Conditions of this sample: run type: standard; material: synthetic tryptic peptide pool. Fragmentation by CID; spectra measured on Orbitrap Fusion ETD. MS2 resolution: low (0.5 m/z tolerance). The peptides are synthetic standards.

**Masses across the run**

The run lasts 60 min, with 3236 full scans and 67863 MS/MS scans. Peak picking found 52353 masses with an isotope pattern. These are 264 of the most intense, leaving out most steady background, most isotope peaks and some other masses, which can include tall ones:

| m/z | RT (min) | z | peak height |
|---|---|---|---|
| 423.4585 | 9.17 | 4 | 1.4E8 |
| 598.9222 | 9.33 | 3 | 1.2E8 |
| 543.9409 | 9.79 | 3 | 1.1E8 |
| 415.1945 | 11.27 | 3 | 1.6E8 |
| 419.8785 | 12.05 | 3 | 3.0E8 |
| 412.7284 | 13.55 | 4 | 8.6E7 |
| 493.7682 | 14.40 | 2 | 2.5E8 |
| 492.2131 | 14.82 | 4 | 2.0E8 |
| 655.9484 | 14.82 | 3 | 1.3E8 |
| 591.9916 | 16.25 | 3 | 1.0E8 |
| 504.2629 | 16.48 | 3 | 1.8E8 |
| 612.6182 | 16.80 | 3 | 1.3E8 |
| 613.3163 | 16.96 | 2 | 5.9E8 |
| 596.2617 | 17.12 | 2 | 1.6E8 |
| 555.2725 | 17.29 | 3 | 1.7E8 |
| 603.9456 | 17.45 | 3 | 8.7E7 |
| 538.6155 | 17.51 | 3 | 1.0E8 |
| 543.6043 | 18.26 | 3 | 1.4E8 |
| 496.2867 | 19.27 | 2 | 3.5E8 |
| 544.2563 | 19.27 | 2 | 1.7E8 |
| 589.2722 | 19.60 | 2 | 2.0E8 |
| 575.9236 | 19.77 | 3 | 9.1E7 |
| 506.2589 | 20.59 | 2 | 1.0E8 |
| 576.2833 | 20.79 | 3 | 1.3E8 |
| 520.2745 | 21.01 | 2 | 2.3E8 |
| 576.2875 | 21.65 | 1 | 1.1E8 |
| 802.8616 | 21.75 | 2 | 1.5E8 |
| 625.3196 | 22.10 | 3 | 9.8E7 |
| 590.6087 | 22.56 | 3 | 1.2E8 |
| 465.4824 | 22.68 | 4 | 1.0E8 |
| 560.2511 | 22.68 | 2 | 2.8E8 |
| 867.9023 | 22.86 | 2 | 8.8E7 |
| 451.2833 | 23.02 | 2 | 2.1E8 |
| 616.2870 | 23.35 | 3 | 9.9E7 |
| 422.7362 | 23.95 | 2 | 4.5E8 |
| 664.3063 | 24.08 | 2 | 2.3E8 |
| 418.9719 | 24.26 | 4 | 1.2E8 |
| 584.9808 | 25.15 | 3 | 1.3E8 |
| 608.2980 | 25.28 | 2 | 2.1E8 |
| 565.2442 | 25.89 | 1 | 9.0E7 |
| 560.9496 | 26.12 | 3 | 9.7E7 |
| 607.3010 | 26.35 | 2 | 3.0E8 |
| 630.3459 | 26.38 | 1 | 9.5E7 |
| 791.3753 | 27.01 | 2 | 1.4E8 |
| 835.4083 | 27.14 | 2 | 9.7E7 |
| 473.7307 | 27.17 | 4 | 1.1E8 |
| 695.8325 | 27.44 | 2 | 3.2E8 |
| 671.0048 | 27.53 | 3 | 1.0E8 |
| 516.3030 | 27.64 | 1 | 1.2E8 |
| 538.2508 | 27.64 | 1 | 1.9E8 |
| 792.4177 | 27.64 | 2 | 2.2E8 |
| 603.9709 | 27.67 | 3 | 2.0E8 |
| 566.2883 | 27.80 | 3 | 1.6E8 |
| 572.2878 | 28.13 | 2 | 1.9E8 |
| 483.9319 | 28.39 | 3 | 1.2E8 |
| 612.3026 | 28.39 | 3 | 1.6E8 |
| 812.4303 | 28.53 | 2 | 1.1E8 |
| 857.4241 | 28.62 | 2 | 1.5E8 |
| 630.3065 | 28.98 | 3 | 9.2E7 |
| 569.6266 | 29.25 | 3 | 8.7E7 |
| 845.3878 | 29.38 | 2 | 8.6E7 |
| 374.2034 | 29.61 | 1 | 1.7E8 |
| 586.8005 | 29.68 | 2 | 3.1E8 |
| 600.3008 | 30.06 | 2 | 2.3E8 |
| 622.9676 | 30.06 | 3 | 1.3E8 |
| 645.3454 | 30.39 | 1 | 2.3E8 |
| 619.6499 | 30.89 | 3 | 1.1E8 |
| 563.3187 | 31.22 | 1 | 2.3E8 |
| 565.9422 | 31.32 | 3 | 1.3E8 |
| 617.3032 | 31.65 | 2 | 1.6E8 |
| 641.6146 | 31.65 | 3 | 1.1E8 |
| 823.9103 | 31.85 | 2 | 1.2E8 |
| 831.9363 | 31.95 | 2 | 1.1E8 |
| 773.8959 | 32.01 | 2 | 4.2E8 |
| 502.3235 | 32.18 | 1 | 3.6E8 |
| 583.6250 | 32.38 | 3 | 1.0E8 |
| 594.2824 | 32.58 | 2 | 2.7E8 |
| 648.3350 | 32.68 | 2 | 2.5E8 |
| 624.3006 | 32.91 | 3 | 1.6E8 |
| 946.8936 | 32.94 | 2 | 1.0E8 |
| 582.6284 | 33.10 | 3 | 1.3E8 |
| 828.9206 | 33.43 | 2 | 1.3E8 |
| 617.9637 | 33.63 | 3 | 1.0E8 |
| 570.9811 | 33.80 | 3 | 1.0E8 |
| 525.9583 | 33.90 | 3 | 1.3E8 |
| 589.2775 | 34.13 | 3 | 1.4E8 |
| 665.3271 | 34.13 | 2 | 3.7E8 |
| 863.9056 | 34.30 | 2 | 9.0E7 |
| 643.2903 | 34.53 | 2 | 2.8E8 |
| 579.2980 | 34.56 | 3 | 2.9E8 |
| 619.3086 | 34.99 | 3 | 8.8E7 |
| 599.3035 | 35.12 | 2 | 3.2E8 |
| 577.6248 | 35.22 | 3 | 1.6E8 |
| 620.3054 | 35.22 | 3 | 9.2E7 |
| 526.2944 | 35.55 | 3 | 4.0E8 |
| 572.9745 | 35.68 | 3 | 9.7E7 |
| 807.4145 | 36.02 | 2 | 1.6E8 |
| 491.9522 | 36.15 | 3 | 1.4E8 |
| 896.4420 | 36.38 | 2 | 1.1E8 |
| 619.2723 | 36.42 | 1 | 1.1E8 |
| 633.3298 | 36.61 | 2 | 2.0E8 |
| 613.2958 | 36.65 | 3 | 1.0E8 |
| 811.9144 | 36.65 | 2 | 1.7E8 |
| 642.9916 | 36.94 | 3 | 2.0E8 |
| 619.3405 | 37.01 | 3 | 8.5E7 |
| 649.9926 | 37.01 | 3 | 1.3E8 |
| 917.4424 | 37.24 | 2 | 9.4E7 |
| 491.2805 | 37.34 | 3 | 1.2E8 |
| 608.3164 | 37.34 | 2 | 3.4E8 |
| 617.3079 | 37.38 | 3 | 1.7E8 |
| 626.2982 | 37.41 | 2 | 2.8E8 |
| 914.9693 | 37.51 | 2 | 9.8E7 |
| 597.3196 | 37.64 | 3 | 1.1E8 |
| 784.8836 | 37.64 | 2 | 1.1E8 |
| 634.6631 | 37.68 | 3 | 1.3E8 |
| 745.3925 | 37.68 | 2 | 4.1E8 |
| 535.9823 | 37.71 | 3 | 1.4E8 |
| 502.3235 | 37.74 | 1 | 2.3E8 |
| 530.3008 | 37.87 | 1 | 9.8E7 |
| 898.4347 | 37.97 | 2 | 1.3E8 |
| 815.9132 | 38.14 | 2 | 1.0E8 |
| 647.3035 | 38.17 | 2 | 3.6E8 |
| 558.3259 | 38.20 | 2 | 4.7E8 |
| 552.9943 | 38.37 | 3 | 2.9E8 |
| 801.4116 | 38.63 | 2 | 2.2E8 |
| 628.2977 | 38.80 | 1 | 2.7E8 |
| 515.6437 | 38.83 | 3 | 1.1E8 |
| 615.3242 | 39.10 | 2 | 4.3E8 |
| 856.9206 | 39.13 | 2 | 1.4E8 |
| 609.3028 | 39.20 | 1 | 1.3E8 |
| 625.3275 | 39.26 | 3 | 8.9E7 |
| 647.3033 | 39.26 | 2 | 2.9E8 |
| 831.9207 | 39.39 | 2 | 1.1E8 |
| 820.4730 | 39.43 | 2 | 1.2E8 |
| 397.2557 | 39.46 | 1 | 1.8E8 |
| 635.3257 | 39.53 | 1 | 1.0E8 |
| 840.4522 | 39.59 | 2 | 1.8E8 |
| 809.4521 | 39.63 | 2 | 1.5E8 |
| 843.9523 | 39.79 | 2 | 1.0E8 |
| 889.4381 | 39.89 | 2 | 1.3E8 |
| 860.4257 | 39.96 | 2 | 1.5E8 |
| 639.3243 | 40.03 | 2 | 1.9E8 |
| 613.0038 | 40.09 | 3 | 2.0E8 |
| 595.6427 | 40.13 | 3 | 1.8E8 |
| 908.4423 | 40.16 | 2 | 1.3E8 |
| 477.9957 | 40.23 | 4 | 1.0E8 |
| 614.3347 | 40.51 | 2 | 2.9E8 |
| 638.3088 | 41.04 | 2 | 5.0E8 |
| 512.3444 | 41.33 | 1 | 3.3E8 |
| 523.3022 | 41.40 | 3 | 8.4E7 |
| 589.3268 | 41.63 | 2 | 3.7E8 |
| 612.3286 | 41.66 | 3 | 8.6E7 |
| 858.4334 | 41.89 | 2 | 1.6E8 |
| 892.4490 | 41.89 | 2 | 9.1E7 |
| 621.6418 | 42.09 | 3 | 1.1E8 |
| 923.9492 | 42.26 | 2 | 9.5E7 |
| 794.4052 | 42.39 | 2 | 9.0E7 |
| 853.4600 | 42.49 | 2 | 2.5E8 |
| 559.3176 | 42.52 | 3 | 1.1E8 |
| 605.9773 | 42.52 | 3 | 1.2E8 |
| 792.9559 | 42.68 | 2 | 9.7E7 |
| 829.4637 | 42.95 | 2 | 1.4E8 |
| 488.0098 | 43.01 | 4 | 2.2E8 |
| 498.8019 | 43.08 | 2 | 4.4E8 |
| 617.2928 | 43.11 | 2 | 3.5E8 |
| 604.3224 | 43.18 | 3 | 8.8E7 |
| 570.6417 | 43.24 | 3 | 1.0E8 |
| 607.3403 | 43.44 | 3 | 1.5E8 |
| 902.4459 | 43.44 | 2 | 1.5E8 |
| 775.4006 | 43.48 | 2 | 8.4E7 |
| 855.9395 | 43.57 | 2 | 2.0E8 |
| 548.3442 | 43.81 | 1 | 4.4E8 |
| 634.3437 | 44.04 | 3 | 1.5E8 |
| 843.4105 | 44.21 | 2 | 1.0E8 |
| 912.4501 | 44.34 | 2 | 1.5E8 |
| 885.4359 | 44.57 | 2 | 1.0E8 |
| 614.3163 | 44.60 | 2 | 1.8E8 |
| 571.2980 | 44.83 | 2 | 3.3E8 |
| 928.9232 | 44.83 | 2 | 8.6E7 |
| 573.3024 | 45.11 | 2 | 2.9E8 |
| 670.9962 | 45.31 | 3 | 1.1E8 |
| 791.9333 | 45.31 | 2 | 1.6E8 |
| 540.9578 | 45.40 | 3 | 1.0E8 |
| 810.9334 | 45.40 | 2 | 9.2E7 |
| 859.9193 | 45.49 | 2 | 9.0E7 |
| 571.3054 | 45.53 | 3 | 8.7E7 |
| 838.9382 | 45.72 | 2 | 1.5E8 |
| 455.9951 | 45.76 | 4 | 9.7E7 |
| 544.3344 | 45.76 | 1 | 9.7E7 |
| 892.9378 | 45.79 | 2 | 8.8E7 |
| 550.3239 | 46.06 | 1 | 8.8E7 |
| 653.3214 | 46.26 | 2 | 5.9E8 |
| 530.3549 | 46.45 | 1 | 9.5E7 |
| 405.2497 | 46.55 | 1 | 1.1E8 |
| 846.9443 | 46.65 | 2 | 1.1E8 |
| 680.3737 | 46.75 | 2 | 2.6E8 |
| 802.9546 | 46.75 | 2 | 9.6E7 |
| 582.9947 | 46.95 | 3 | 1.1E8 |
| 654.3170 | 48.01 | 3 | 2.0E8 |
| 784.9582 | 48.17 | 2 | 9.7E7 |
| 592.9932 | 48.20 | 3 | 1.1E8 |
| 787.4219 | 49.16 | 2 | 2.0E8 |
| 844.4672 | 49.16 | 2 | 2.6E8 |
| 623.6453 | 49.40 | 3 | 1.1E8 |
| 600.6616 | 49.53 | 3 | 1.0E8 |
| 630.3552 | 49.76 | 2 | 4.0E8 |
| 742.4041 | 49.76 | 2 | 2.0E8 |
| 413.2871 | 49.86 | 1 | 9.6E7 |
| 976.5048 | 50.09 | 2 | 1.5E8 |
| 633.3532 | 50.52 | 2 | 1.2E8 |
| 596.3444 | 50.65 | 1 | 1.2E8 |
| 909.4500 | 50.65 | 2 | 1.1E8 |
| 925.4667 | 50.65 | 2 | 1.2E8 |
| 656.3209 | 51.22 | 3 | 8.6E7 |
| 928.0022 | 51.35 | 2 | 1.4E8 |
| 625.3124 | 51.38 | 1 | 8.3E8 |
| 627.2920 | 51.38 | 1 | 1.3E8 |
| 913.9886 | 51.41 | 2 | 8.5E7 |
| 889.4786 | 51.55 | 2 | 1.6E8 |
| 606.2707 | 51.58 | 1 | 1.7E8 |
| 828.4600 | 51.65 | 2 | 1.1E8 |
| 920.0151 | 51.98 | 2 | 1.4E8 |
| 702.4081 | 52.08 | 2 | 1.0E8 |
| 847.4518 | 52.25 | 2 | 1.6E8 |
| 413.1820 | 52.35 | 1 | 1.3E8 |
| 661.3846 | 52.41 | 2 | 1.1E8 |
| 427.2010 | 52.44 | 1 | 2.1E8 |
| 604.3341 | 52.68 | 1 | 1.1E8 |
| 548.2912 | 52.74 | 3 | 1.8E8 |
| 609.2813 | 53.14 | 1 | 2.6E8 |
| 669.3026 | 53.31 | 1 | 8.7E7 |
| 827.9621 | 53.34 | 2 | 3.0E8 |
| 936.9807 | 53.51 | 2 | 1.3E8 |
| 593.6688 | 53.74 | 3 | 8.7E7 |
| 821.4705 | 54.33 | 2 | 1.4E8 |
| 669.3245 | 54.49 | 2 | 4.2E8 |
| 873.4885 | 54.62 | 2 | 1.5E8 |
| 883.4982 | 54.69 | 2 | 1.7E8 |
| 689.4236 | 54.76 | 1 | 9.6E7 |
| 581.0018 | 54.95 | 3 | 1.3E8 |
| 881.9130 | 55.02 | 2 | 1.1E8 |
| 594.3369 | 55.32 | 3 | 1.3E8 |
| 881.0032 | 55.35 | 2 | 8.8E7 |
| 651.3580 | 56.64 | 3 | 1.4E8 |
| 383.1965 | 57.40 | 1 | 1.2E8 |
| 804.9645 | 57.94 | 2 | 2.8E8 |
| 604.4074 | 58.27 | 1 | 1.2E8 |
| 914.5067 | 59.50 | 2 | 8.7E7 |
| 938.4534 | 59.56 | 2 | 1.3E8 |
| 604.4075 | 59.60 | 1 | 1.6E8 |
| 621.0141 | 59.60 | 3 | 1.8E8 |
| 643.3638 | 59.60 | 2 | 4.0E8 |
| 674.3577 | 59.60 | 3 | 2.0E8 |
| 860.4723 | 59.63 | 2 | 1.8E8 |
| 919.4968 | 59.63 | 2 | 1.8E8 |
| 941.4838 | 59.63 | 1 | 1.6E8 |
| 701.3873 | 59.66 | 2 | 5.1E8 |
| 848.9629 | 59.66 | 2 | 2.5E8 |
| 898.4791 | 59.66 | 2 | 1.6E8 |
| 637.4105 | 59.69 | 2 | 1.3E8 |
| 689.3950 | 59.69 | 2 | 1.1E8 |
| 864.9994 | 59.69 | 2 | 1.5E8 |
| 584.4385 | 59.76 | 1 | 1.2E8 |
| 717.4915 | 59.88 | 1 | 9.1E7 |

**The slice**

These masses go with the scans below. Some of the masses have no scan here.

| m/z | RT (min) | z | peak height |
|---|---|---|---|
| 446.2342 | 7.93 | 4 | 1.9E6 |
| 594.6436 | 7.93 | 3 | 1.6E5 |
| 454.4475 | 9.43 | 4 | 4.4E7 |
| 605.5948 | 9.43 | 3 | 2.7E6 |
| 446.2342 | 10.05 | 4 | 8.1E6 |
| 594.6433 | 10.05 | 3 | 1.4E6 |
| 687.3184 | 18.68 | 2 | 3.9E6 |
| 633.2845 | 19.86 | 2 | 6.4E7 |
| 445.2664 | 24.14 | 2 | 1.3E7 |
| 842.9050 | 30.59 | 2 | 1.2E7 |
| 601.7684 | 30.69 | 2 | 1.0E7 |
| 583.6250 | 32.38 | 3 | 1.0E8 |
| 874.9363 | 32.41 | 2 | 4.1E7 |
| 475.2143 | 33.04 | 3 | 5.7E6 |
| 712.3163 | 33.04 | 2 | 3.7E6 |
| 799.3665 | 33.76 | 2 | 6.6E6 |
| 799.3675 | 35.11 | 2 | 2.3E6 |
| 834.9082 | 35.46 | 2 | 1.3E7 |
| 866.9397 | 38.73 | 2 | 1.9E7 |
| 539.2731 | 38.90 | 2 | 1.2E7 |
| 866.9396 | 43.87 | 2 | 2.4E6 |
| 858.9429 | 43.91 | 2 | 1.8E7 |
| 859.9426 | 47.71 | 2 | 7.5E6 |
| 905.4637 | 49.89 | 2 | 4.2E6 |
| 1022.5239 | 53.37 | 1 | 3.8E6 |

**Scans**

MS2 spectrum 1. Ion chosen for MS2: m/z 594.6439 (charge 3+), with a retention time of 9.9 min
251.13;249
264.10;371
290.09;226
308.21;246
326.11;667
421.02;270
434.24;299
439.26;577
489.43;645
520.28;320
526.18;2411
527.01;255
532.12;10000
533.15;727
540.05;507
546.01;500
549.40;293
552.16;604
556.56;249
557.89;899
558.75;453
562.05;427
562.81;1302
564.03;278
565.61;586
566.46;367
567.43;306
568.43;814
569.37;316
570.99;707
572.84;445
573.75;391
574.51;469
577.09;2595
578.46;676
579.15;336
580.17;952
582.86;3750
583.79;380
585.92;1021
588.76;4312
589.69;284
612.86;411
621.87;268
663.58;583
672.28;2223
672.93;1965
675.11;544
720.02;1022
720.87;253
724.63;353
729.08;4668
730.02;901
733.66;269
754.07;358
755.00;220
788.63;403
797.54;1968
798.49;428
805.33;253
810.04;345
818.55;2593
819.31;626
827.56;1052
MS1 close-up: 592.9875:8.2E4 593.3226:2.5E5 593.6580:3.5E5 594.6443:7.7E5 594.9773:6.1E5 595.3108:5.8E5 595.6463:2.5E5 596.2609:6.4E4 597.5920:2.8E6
Proposed sequence: STHLTQHHRIHTGEK - near certain, 99%
Interpreted peaks: 532.12 y13³⁺ | 729.08 y12²⁺ | 588.76 precursor-H2O³⁺ | 818.55 b14²⁺ | 672.28 y11²⁺ | 797.54 y13²⁺ | 720.02 y12-H2O²⁺ | 557.89 y9²⁺ | 326.11 b3 | 439.26 b4 | 434.24 y4 | 805.33 b7

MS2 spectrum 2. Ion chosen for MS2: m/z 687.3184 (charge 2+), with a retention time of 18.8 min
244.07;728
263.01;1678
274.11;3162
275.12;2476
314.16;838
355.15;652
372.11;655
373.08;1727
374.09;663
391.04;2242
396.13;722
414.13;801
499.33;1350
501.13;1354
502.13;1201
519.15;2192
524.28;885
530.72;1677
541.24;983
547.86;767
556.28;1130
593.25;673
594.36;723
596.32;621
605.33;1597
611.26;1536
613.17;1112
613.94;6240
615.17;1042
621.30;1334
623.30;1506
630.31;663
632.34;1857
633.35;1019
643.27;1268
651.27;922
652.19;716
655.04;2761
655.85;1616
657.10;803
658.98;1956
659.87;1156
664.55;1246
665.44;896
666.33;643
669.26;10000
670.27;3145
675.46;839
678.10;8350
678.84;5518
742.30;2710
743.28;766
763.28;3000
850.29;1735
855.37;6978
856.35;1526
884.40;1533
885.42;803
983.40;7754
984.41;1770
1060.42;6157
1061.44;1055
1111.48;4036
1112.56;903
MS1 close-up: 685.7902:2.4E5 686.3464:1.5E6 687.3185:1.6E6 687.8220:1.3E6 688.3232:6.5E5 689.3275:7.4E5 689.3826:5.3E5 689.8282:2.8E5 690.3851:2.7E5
Proposed sequence: RVNENELQQDE - near certain, 99%
Interpreted peaks: 678.10 precursor-H2O²⁺ | 983.40 b8 | 855.37 b7 | 613.94 b10²⁺ | 1111.48 b9 | 742.30 b6 | 391.04 y3 | 519.15 y4 | 632.34 y5 | 984.41 b8 M+1 | 373.08 y3-H2O | 263.01 y2 | 856.35 b7 M+1 | 501.13 y4-H2O | 499.33 b4 | 613.17 b5 | 633.35 y5 M+1 | 1112.56 b9 M+1 | 596.32 b5-NH3

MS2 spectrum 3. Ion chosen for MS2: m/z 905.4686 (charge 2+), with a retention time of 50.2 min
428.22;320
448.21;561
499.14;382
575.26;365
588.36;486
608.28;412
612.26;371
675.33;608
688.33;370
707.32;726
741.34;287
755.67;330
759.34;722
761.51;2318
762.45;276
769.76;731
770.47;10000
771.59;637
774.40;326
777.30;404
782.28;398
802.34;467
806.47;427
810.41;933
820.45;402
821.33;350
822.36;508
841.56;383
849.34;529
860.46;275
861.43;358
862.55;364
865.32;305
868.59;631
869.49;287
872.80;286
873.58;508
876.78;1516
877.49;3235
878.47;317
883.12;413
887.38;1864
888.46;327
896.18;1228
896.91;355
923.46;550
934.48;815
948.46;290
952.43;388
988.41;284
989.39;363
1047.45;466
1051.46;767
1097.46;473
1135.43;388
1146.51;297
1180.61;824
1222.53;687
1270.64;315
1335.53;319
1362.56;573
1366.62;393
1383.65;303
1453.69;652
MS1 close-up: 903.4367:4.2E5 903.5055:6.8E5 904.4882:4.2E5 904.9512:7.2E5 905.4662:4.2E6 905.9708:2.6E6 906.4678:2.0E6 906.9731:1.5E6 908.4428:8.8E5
Proposed sequence: AWVSWEQTFNITVTK - very likely, 90%
Interpreted peaks: 887.38 b7 | 896.18 precursor-H2O²⁺ | 1180.61 y10 | 1051.46 y9 | 759.34 b6 | 1453.69 y12 | 675.33 y6 | 1362.56 b11 | 448.21 y4 | 923.46 y8 | 822.36 y7 | 1366.62 y11 | 1135.43 b9 | 612.26 b5-H2O | 888.46 b7 M+1 | 741.34 b6-H2O | 988.41 b8

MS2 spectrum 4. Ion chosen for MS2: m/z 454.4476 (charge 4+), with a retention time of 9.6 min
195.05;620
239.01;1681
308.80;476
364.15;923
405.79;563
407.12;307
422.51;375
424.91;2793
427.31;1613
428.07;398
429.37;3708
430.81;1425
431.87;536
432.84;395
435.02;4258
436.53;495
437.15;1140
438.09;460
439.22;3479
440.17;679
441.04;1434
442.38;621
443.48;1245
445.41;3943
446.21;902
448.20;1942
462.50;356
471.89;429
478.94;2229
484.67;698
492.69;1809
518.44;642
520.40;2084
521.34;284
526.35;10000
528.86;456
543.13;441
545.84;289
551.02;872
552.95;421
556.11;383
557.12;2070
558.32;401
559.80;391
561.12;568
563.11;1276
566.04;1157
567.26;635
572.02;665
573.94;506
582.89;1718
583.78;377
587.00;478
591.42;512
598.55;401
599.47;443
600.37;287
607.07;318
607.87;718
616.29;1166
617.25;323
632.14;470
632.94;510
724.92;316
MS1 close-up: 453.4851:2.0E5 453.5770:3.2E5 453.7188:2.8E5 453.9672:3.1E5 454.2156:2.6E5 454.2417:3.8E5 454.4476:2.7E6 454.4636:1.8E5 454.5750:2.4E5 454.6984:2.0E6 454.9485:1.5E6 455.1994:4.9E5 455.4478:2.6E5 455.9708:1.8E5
Proposed sequence: THTGERPYPC[Carbamidomethyl]HDC[Carbamidomethyl]GK - near certain, 99%
Interpreted peaks: 526.35 b5 or y13³⁺ | 520.40 b9²⁺ | 557.12 b14³⁺ | 492.69 y12³⁺ | 239.01 b2 | 430.81 y10³⁺ | 616.29 y5 | 437.15 y7²⁺ | 364.15 y3 | 617.25 y5 M+1

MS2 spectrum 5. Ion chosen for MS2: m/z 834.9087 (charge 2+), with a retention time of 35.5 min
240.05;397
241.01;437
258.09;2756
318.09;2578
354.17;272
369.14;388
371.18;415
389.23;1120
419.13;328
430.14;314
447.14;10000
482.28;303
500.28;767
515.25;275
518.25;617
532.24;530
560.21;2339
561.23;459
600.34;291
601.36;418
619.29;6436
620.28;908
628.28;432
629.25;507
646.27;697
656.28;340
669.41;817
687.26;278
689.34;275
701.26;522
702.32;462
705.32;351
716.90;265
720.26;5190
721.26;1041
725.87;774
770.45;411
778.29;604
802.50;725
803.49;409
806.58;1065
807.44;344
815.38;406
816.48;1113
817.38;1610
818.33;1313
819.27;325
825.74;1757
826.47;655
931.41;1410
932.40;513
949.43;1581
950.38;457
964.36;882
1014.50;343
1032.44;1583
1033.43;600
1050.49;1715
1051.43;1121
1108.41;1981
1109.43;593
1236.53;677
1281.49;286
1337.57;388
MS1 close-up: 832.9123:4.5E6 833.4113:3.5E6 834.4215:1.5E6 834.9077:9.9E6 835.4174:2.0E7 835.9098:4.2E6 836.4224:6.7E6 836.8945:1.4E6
Proposed sequence: FALTQGSMITPSC[Carbamidomethyl]QK - near certain, 99%
Interpreted peaks: 619.29 y5 | 720.26 y6 | 258.09 y2-NH3 | 1108.41 y10 | 825.74 precursor-H2O²⁺ | 1050.49 b10 | 1032.44 b10-H2O | 949.43 b9 | 931.41 b9-H2O | 1051.43 y9 | 721.26 y6 M+1 | 620.28 y5 M+1 | 964.36 y8 | 669.41 y12²⁺ | 725.87 y13²⁺ | 1236.53 y11 | 1109.43 y10 M+1 | 561.23 b5 | 950.38 b9 M+1 | 815.38 y7-H2O | 1337.57 y12 | 705.32 b7 | 600.34 b6-H2O | 687.26 b7-H2O

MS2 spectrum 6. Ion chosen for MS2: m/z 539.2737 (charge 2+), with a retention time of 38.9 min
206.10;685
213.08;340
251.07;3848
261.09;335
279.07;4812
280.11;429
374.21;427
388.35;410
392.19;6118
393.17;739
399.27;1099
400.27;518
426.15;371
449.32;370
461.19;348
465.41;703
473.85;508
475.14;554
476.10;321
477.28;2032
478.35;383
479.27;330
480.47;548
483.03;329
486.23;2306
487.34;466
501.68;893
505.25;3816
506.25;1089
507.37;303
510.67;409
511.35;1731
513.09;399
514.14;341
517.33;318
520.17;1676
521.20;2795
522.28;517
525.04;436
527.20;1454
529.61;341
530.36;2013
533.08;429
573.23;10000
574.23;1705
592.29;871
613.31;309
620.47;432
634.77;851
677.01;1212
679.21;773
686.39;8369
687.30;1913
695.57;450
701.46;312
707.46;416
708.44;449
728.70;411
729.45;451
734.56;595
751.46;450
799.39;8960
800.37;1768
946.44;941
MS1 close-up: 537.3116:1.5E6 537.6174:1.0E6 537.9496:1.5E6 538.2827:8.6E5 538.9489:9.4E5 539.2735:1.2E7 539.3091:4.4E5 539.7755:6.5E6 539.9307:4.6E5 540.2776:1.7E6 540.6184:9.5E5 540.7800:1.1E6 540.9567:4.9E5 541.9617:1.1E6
Proposed sequence: MFLISSSVHG - near certain, 99%
Interpreted peaks: 573.23 y6 | 799.39 y8 | 686.39 y7 | 392.19 b3 | 279.07 b2 | 251.07 a2 | 505.25 b4 | 486.23 y5 | 477.28 a4 | 530.36 precursor-H2O²⁺ | 687.30 y7 M+1 | 800.37 y8 M+1 | 399.27 y4 | 506.25 b4 M+1 | 946.44 y9 | 501.68 b9²⁺ | 592.29 b5 | 393.17 b3 M+1 | 374.21 b3-H2O | 213.08 y2 | 261.09 b2-H2O

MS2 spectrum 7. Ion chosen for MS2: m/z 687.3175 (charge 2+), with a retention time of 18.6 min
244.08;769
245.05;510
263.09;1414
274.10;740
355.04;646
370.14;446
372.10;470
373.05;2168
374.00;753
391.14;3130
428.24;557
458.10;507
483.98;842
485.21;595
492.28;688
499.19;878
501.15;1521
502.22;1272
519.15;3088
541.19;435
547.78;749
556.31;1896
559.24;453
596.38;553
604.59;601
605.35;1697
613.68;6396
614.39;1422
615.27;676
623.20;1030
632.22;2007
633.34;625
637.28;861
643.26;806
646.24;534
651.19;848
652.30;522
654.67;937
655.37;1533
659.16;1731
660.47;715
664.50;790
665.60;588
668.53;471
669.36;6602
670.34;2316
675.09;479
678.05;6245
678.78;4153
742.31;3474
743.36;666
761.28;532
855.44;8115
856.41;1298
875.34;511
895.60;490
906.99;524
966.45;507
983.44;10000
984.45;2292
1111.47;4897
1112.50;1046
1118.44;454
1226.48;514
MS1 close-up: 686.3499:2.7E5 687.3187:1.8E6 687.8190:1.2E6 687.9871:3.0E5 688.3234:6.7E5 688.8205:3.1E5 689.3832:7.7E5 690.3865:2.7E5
Same precursor as scan 2 and at about the same time. Shared peaks include scan 2's b7, b8, b9, b10²⁺, y2, y3, y4 and y5.
Proposed sequence: RVNENELQQDE - near certain, 99%
Interpreted peaks: 983.44 b8 | 855.44 b7 | 613.68 b10²⁺ | 678.05 precursor-H2O²⁺ | 1111.47 b9 | 742.31 b6 | 391.14 y3 | 519.15 y4 | 984.45 b8 M+1 | 373.05 y3-H2O | 632.22 y5 | 556.31 b9²⁺ | 501.15 y4-H2O | 263.09 y2 | 856.41 b7 M+1 | 1112.50 b9 M+1 | 499.19 b4 | 633.34 y5 M+1 | 596.38 b5-NH3 | 761.28 y6 | 1226.48 b10 | 875.34 y7 | 966.45 b8-NH3 | 1118.44 y9 | 370.14 b3

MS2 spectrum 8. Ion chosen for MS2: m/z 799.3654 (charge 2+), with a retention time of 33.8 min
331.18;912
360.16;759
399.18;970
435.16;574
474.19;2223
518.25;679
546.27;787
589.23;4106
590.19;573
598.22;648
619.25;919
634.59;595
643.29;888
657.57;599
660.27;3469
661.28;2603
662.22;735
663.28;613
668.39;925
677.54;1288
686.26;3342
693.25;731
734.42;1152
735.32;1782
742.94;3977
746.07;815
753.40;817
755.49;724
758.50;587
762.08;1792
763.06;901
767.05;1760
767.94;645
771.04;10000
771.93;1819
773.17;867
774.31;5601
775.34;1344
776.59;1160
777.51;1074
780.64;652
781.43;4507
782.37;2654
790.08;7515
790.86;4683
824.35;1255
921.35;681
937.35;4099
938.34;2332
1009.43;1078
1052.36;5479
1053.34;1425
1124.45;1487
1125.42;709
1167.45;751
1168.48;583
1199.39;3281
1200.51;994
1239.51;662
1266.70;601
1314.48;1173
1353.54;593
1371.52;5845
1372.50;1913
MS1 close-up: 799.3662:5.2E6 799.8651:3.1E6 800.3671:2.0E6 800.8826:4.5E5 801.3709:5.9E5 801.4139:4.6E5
Proposed sequence: LGDFDYNAIDNANR - toss-up, 40%; or LGDFDYNIADNANR - long shot, 30%; or something else - long shot, 30%
The order of two neighbouring residues is in doubt.
Interpreted peaks (first sequence): 790.08 precursor-H2O²⁺ | 589.23 y5 | 742.94 y13²⁺ | 474.19 y4 | 1124.45 b10 | 1009.43 b9 | 360.16 y3 | 693.25 b6-H2O | 755.49 y7-H2O | 1125.42 b10 M+1 | 435.16 y8-H2O²⁺ | 590.19 y5 M+1

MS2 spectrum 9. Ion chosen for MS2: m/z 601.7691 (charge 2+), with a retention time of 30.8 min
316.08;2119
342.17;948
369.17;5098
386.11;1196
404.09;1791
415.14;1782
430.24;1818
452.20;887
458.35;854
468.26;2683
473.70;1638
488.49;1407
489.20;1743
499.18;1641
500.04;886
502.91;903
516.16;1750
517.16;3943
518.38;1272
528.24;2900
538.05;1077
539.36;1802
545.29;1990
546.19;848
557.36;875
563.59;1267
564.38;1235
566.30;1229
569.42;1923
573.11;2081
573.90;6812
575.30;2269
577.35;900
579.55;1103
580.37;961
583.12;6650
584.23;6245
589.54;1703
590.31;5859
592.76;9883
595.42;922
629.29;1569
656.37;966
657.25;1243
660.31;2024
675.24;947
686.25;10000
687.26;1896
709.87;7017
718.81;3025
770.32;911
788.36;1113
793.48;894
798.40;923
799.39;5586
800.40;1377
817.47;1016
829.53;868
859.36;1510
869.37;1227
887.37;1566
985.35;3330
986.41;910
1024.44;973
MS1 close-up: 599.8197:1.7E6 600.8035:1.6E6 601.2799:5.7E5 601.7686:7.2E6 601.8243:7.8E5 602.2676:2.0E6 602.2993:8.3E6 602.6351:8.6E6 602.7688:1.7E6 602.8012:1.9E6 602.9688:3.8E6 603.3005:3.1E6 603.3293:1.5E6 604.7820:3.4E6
Proposed sequence: GC[Carbamidomethyl]GEIGTLVHC[Carbamidomethyl] - near certain, 99%
Interpreted peaks: 686.25 y6 | 592.76 precursor-H2O²⁺ | 799.39 y7 | 517.16 b5 | 985.35 y9 | 528.24 y4 | 316.08 y2 | 687.26 y6 M+1 | 404.09 b4 | 415.14 y3 | 499.18 b5-H2O | 629.29 y5 | 887.37 b9 | 800.40 y7 M+1 | 657.25 b7-H2O | 869.37 b9-H2O | 386.11 b4-H2O | 788.36 b8 | 1024.44 b10 | 675.24 b7 | 770.32 b8-H2O | 986.41 y9 M+1

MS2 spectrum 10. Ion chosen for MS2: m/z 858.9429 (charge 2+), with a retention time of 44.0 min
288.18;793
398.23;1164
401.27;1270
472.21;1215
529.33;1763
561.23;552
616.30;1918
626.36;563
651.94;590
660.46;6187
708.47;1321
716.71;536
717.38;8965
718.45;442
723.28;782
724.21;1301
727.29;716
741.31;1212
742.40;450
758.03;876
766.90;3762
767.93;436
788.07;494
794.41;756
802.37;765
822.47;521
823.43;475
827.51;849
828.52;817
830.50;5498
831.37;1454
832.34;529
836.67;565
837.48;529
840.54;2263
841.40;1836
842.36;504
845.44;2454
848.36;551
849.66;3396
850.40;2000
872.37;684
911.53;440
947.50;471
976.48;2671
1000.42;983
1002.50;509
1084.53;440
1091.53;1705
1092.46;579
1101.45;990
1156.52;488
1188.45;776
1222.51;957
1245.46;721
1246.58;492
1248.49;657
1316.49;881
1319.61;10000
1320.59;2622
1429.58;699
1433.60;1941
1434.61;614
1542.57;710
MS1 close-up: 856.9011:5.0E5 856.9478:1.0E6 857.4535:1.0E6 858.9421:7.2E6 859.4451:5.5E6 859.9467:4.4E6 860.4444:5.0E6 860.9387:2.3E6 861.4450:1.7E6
Proposed sequence: AIVNPMDMQTSGALLR - near certain, 99%
Interpreted peaks: 1319.61 y12 | 717.38 y7 | 660.46 y12²⁺ | 766.90 y14²⁺ | 849.66 precursor-H2O²⁺ | 976.48 y9 | 1320.59 y12 M+1 | 845.44 y8 | 1433.60 y13 | 616.30 y6 | 529.33 y5 | 1091.53 y10 | 708.47 y13-H2O²⁺ | 724.21 b7-NH3 | 401.27 y3 | 472.21 y4 | 741.31 b7 | 398.23 b4 | 1101.45 b10 | 1000.42 b9 | 1222.51 y11 | 1316.49 b13 | 758.03 y14-H2O²⁺ | 827.51 y8-H2O | 288.18 y2 | 723.28 b7-H2O | 1188.45 b11 | 1245.46 b12 | 1429.58 b14 | 872.37 b8 | 1434.61 y13 M+1 | 1092.46 y10 M+1 | 626.36 b6 | 1246.58 b12 M+1 | 742.40 b7 M+1 | 718.45 y7 M+1 | 1084.53 b10-NH3

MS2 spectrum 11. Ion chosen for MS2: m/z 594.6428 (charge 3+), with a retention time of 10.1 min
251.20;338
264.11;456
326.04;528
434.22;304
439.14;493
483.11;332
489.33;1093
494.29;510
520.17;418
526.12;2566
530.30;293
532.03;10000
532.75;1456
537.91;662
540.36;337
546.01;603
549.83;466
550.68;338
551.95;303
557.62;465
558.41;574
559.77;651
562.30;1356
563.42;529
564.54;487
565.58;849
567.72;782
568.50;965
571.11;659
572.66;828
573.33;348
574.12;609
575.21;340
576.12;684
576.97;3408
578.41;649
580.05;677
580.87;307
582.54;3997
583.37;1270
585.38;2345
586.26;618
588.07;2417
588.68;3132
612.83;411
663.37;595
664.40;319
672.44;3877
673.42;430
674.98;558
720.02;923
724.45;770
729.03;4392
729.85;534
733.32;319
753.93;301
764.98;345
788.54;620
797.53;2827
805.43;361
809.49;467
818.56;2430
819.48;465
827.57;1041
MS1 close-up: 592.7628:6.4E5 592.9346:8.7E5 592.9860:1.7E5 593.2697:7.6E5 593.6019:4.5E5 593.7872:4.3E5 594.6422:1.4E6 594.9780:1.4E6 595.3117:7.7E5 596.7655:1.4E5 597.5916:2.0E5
Same precursor as scan 1 and at about the same time. Shared peaks include scan 1's b4, b7, b14²⁺, y4, y11²⁺, y12²⁺, y13²⁺ and y13³⁺.
Proposed sequence: STHLTQHHRIHTGEK - near certain, 99%
Interpreted peaks: 532.03 y13³⁺ | 729.03 y12²⁺ | 672.44 y11²⁺ | 588.68 precursor-H2O³⁺ | 797.53 y13²⁺ | 818.56 b14²⁺ | 489.33 y8²⁺ | 720.02 y12-H2O²⁺ | 439.14 b4 | 805.43 b7 | 540.36 b5 | 434.22 y4

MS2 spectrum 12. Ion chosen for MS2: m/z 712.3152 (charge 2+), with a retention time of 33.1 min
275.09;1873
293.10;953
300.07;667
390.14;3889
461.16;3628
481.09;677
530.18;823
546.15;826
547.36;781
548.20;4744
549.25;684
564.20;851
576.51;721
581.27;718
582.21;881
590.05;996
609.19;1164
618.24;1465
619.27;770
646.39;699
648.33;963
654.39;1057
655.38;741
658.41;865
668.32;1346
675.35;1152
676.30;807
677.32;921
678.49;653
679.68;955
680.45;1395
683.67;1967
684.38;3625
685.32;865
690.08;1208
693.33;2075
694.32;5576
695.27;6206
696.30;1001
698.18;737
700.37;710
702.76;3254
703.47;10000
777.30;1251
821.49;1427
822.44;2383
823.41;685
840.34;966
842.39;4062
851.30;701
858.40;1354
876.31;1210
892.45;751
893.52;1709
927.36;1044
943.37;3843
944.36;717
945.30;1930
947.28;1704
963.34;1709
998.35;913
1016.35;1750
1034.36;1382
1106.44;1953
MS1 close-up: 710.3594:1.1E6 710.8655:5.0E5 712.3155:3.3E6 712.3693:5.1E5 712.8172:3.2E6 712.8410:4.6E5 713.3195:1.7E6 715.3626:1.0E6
Proposed sequence: STEYTFFSAPHH - near certain, 99%
Interpreted peaks: 703.47 precursor-H2O²⁺ | 695.27 y6 | 548.20 y5 | 842.39 y7 | 390.14 y3 | 943.37 y8 | 461.16 y4 | 1106.44 y9 | 945.30 b8-H2O | 275.09 y2-H2O | 1016.35 b9-H2O | 963.34 b8 | 618.24 y10²⁺ | 1034.36 b9 | 858.40 b7-H2O | 876.31 b7 | 696.30 y6 M+1 | 293.10 y2 | 582.21 b5 | 564.20 b5-H2O | 530.18 y5-H2O | 944.36 y8 M+1 | 549.25 y5 M+1 | 481.09 b4 | 300.07 b3-H2O

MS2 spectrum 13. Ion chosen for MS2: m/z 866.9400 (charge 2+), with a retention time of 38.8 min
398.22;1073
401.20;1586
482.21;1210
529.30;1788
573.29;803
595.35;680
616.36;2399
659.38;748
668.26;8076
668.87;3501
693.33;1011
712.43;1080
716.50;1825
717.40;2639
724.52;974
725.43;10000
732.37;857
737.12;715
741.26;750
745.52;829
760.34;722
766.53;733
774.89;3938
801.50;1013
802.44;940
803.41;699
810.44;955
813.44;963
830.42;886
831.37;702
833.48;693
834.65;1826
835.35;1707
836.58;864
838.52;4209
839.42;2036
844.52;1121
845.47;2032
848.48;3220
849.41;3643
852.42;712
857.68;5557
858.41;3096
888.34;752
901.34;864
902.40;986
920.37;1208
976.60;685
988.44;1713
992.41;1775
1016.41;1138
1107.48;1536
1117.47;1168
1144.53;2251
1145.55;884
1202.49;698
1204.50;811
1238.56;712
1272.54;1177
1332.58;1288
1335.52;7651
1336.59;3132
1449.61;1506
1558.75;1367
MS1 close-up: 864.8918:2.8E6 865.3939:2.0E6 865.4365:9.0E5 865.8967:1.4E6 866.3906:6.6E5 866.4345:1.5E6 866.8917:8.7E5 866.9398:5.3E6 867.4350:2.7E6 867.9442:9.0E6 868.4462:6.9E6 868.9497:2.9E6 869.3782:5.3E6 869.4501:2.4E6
Relative to scan 10, this peptide measures about 15.99 Da heavier. The peaks in common include that scan's b4, b7, y3, y5, y6, y7 and y8. Moved by the same mass: scan 10's b8 to 888.34, b9 to 1016.41, b10 to 1117.47, b11 to 1204.50, b13 to 1332.58.
Proposed sequence: AIVNPMDM[Oxidation]QTSGALLR - near certain, 99%
Interpreted peaks: 725.43 y13²⁺ | 668.26 y12²⁺ | 1335.52 y12 | 857.68 precursor-H2O²⁺ | 774.89 y14²⁺ | 1336.59 y12 M+1 | 717.40 y7 | 616.36 y6 | 845.47 y8 | 529.30 y5 | 992.41 y9 | 988.44 a9 | 401.20 y3 | 1107.48 y10 | 1449.61 y13 | 1558.75 b15 | 1332.58 b13 | 1117.47 b10 | 1016.41 b9 | 398.22 b4 | 1204.50 b11 | 888.34 b8 | 741.26 b7 | 659.38 y12-H2O²⁺ | 1238.56 y11

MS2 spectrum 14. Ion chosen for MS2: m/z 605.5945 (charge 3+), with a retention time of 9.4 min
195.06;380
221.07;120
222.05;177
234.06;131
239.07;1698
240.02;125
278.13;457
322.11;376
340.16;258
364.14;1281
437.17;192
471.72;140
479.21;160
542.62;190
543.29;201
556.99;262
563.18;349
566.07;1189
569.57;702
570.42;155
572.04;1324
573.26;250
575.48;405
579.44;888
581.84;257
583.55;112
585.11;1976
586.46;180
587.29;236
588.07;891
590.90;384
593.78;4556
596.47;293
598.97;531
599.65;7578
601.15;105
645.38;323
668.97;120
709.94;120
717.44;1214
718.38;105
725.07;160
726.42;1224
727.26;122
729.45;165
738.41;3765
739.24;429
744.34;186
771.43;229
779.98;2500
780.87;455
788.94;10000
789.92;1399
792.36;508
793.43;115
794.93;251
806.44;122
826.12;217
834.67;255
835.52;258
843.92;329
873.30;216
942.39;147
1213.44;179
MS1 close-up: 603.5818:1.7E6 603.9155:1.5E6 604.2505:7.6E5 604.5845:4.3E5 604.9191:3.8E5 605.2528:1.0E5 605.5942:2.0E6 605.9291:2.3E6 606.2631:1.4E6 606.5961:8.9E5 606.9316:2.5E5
Proposed sequence: THTGERPYPC[Carbamidomethyl]HDC[Carbamidomethyl]GK - near certain, 99%
Interpreted peaks: 788.94 y13²⁺ | 599.65 precursor-H2O³⁺ | 738.41 y12²⁺ | 779.98 y13-H2O²⁺ | 239.07 b2 | 572.04 y14³⁺ | 364.14 y3 | 726.42 b12²⁺ | 717.44 b12-H2O²⁺ | 566.07 y14-H2O³⁺ | 322.11 b3-H2O | 645.38 y10²⁺ | 340.16 b3 | 873.30 y7

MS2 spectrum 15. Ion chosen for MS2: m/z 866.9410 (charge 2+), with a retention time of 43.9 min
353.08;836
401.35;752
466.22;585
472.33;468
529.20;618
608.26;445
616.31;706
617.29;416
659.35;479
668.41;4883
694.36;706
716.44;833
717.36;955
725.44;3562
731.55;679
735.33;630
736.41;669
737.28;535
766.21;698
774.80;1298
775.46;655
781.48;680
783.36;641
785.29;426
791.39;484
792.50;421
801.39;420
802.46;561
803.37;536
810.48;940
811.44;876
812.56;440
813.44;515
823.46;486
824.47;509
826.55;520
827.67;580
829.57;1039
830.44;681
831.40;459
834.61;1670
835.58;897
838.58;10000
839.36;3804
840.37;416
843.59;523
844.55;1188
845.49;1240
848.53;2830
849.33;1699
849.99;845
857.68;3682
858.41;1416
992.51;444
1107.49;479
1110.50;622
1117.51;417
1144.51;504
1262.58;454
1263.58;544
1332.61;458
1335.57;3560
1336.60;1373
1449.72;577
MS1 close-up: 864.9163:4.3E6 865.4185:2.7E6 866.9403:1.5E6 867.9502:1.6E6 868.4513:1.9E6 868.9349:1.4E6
Same precursor as scan 13, but 5 min later. Recurring here: that scan's y8, y9, y10, y12, y12²⁺, y13, y13²⁺ and y14²⁺.
Proposed sequence: AIVNPMDM[Oxidation]QTSGALLR - near certain, 99%
Interpreted peaks: 668.41 y12²⁺ | 857.68 precursor-H2O²⁺ | 725.44 y13²⁺ | 1335.57 y12 | 1336.60 y12 M+1 | 774.80 y14²⁺ | 845.49 y8 | 717.36 y7 | 716.44 y13-H2O²⁺ | 401.35 y3 | 616.31 y6 | 529.20 y5 | 1449.72 y13 | 1107.49 y10 | 472.33 y4 | 1332.61 b13 | 608.26 b6-H2O | 992.51 y9 | 1117.51 b10

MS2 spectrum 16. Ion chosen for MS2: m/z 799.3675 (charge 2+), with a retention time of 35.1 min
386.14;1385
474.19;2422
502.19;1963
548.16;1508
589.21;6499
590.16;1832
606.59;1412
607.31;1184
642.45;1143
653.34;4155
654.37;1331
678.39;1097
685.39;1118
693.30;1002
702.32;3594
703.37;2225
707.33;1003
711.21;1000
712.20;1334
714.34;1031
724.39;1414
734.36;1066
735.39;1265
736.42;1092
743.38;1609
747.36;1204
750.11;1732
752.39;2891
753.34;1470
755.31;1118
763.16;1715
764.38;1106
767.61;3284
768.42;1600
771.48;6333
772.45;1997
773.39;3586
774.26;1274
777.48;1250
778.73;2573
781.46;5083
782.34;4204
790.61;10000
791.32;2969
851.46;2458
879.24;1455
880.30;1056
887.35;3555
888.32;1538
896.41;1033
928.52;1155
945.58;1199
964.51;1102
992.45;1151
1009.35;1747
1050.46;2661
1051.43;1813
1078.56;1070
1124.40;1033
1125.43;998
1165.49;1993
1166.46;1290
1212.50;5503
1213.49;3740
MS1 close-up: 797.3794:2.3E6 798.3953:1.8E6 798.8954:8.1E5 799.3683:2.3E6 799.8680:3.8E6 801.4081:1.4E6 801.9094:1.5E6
Proposed sequence: LGDFDYNAIDNANR - near certain, 99%
Interpreted peaks: 790.61 precursor-H2O²⁺ | 589.21 y5 | 702.32 y6 | 773.39 y7 | 887.35 y8 | 1050.46 y9 | 474.19 y4 | 1165.49 y10 | 590.16 y5 M+1 | 1051.43 y9 M+1 | 1009.35 b9 | 888.32 y8 M+1 | 548.16 b5 | 1166.46 y10 M+1 | 774.26 y7 M+1 | 755.31 y7-H2O | 896.41 b8 | 1124.40 b10 | 714.34 y12²⁺ | 693.30 b6-H2O | 711.21 b6

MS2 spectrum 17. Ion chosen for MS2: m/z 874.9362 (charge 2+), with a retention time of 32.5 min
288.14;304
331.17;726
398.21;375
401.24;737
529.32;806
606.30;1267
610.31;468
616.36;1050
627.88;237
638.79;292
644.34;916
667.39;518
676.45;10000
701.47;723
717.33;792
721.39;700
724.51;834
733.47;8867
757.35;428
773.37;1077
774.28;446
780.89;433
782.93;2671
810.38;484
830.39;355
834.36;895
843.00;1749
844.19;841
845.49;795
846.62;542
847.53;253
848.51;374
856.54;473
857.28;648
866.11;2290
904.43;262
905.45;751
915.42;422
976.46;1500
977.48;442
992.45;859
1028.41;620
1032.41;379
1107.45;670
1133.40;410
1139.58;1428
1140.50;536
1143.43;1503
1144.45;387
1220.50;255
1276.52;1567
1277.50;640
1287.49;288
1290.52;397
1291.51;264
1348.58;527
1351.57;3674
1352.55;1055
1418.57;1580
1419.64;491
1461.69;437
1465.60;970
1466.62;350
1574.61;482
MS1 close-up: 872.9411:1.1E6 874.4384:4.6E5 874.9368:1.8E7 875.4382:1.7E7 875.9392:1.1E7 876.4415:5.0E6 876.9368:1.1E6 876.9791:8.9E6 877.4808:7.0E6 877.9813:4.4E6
Relative to scan 15, the neutral mass is about 15.99 Da heavier. Recurring here: that scan's y3, y5, y6, y7, y8, y9 and y10. Moved by the same mass, divided by the ion's charge: scan 15's b10 to 1133.40, b13 to 1348.58, y12 to 1351.57, y12²⁺ to 676.45, y13 to 1465.60.
Proposed sequence: AIVNPM[Oxidation]DM[Oxidation]QTSGALLR - near certain, 99%
Interpreted peaks: 676.45 y12²⁺ | 733.47 y13²⁺ | 1351.57 y12 | 782.93 y14²⁺ | 866.11 precursor-H2O²⁺ | 1352.55 y12 M+1 | 616.36 y6 | 1465.60 y13 | 992.45 y9 | 724.51 y13-H2O²⁺ | 529.32 y5 | 845.49 y8 | 717.33 y7 | 401.24 y3 | 1107.45 y10 | 1277.50 b12 | 846.62 y8 M+1 | 1348.58 b13 | 1574.61 b15 | 1461.69 b14 | 757.35 b7 | 1133.40 b10 | 1032.41 b9 | 398.21 b4 | 830.39 y15-H2O²⁺ | 1466.62 y13 M+1 | 288.14 y2 | 904.43 b8 | 1220.50 b11 | 627.88 y11²⁺

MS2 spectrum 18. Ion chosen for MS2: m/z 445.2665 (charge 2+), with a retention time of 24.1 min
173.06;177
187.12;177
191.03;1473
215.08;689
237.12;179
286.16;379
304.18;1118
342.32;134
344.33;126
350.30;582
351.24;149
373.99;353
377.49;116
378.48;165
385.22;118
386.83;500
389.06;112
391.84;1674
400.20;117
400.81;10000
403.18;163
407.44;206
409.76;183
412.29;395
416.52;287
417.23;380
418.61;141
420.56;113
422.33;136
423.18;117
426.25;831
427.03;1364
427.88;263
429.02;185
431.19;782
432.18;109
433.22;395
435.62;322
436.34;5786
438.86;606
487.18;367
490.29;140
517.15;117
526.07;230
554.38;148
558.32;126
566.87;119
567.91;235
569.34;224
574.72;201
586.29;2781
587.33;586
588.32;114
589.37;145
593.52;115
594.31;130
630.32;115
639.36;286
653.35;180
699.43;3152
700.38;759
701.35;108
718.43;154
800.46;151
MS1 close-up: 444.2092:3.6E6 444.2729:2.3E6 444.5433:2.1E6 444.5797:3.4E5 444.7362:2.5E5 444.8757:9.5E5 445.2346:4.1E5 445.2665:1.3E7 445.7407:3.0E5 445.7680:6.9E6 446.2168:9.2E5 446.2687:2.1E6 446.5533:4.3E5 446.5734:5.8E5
Proposed sequence: VHHLVLTA - near certain, 99%
Interpreted peaks: 400.81 b7²⁺ | 436.34 precursor-H2O²⁺ | 699.43 b6 | 586.29 b5 | 391.84 b7-H2O²⁺ | 191.03 y2 | 304.18 y3 | 700.38 b6 M+1 | 587.33 b5 M+1 | 286.16 y3-H2O | 487.18 b4 | 373.99 b3

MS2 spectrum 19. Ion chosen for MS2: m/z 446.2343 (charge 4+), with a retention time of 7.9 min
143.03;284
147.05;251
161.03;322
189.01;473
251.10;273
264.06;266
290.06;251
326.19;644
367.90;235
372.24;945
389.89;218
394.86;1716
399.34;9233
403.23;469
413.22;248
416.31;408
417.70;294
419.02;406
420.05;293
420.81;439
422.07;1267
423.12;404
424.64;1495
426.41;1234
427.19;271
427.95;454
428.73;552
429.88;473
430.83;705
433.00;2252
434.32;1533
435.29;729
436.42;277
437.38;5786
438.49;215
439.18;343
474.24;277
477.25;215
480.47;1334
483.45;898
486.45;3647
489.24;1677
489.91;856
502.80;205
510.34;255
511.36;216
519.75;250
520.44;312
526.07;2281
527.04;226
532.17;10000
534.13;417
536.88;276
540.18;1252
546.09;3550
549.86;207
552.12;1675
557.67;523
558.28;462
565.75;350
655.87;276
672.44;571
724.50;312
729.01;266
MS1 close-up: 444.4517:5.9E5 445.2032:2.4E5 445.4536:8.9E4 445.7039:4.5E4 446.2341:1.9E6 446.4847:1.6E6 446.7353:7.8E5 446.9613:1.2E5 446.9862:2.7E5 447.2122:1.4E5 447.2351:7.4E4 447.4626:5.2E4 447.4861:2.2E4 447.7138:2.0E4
Same neutral mass as scan 11, at another charge, but 2 min earlier. The peaks in common include scan 11's b4, b5, y4, y8²⁺ and y13³⁺.
Proposed sequence: STHLTQHHRIHTGEK - near certain, 99%
Interpreted peaks: 532.17 y13³⁺ | 486.45 y12³⁺ | 546.09 b14³⁺ | 489.24 y8²⁺ | 434.32 y4 | 480.47 y8-H2O²⁺ or y12-H2O³⁺ | 540.18 b5 | 372.24 y9³⁺ | 326.19 b3 | 189.01 b2 | 439.18 b4

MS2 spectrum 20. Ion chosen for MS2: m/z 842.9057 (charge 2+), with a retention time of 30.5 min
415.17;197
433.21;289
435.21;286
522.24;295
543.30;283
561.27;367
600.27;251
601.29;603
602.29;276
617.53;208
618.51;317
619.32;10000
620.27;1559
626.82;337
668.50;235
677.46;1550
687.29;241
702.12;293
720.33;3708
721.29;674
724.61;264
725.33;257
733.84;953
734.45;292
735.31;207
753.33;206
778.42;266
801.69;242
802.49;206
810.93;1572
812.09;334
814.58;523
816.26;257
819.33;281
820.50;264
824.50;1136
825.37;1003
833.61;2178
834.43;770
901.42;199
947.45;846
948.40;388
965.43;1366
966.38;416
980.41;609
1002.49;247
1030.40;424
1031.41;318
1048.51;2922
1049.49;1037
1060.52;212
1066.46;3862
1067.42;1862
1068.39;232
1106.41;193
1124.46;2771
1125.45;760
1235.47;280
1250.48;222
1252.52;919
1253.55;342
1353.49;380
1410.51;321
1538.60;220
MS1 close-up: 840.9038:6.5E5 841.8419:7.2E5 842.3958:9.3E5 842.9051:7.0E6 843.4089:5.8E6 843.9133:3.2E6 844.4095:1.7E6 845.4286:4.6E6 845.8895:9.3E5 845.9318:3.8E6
Relative to scan 5, this peptide measures about 15.99 Da heavier. Recurring here: that scan's b5, y5 and y6. Moved by the same mass: that scan's b9 to 965.43, b10 to 1066.46, y8 to 980.41, y9 to 1067.42, y10 to 1124.46.
Proposed sequence: FALTQGSM[Oxidation]ITPSC[Carbamidomethyl]QK - near certain, 99%
Interpreted peaks: 619.32 y5 | 1066.46 b10 | 720.33 y6 | 1048.51 b10-H2O | 1124.46 y10 | 1067.42 y9 | 620.27 y5 M+1 | 677.46 y12²⁺ | 965.43 b9 | 733.84 y13²⁺ | 1252.52 y11 | 947.45 b9-H2O | 1125.45 y10 M+1 | 721.29 y6 M+1 | 980.41 y8 | 966.38 b9 M+1 | 1353.49 y12 | 561.27 b5 | 1253.55 y11 M+1 | 626.82 y11²⁺ | 1410.51 b13 | 522.24 y4 | 433.21 b4 | 435.21 y3 | 543.30 b5-H2O | 1235.47 y11-NH3 | 816.26 y7-NH3 | 600.27 b6-H2O | 687.29 b7-H2O | 1068.39 y9 M+1 | 1250.48 b12 | 1538.60 b14 | 415.17 b4-H2O | 1106.41 y10-H2O

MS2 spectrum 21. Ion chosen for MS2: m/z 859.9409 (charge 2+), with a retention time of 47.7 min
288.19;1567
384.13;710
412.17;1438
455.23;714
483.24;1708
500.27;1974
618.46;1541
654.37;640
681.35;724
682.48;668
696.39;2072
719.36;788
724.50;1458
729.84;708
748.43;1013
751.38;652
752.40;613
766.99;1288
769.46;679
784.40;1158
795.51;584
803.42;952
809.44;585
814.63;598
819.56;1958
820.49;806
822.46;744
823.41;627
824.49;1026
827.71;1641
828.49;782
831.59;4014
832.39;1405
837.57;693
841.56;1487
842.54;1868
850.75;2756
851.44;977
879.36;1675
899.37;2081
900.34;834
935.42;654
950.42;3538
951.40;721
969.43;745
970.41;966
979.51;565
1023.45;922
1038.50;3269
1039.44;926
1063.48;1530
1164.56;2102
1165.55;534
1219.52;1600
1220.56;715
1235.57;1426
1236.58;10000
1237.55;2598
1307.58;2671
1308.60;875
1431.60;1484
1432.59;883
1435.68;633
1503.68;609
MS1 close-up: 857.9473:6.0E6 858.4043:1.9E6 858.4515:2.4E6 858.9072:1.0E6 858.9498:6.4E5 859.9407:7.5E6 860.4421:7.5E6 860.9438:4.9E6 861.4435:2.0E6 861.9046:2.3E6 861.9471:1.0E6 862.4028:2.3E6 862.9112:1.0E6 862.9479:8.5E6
Proposed sequence: WPSLATLAC[Carbamidomethyl]TPISSSK - near certain, 99%
Interpreted peaks: 950.42 y9 | 850.75 precursor-H2O²⁺ | 1164.56 y11 | 879.36 y8 | 618.46 y12²⁺ or y6 | 1063.48 y10 | 1235.57 y12 | 766.99 y15²⁺ | 719.36 y7 | 822.46 b8-H2O | 951.40 y9 M+1 | 769.46 b7 | 751.38 b7-H2O | 1435.68 y14 | 1165.55 y11 M+1

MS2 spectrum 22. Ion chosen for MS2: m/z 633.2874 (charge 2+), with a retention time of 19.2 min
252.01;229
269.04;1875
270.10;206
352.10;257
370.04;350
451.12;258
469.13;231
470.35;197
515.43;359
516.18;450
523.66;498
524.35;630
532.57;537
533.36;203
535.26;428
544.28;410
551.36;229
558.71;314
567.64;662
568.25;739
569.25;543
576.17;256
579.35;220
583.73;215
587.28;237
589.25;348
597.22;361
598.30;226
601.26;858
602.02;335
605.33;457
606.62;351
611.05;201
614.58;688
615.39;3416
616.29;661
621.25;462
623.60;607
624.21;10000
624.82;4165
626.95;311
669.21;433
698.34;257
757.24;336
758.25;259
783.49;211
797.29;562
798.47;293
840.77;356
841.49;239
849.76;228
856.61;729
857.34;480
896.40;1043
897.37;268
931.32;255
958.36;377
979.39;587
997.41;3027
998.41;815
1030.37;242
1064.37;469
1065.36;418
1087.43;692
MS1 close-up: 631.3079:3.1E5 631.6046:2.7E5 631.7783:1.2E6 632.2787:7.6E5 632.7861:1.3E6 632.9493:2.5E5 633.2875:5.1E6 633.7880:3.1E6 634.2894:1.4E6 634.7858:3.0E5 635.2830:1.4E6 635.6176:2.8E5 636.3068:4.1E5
Proposed sequence: MHTVKTPYEC[Carbamidomethyl] - near certain, 99%
Interpreted peaks: 624.21 precursor-H2O²⁺ | 997.41 y8 | 269.04 b2 | 896.40 y7 | 998.41 y8 M+1 | 568.25 y4 | 1087.43 b9 | 979.39 y8-H2O | 797.29 y6 | 669.21 y5 | 958.36 b8 | 597.22 b5 | 370.04 b3 | 798.47 y6 M+1 | 897.37 y7 M+1 | 451.12 b4-H2O | 352.10 b3-H2O | 698.34 b6 | 469.13 b4 | 579.35 b5-H2O

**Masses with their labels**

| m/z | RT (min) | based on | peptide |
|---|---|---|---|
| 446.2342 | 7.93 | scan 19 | STHLTQHHRIHTGEK |
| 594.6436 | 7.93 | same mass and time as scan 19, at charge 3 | STHLTQHHRIHTGEK |
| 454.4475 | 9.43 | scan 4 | THTGERPYPC[Carbamidomethyl]HDC[Carbamidomethyl]GK |
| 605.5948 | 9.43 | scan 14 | THTGERPYPC[Carbamidomethyl]HDC[Carbamidomethyl]GK |
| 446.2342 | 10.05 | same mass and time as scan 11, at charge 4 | STHLTQHHRIHTGEK |
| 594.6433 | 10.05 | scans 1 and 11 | STHLTQHHRIHTGEK |
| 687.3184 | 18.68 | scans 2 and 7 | RVNENELQQDE |
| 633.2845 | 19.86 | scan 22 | MHTVKTPYEC[Carbamidomethyl] |
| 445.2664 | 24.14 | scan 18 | VHHLVLTA |
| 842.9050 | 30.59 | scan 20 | FALTQGSM[Oxidation]ITPSC[Carbamidomethyl]QK |
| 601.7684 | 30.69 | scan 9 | GC[Carbamidomethyl]GEIGTLVHC[Carbamidomethyl] |
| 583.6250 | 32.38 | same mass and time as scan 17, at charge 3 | AIVNPM[Oxidation]DM[Oxidation]QTSGALLR |
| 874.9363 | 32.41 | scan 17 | AIVNPM[Oxidation]DM[Oxidation]QTSGALLR |
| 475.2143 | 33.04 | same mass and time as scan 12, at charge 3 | STEYTFFSAPHH |
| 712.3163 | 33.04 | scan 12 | STEYTFFSAPHH |
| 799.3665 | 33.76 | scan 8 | LGDFDYNAIDNANR (only a guess) |
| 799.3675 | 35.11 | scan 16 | LGDFDYNAIDNANR |
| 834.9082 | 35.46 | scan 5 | FALTQGSMITPSC[Carbamidomethyl]QK |
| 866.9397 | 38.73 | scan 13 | AIVNPMDM[Oxidation]QTSGALLR |
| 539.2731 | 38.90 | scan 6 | MFLISSSVHG |
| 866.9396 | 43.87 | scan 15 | AIVNPMDM[Oxidation]QTSGALLR |
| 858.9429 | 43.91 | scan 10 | AIVNPMDMQTSGALLR |
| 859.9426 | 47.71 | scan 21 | WPSLATLAC[Carbamidomethyl]TPISSSK |
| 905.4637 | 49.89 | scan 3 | AWVSWEQTFNITVTK |
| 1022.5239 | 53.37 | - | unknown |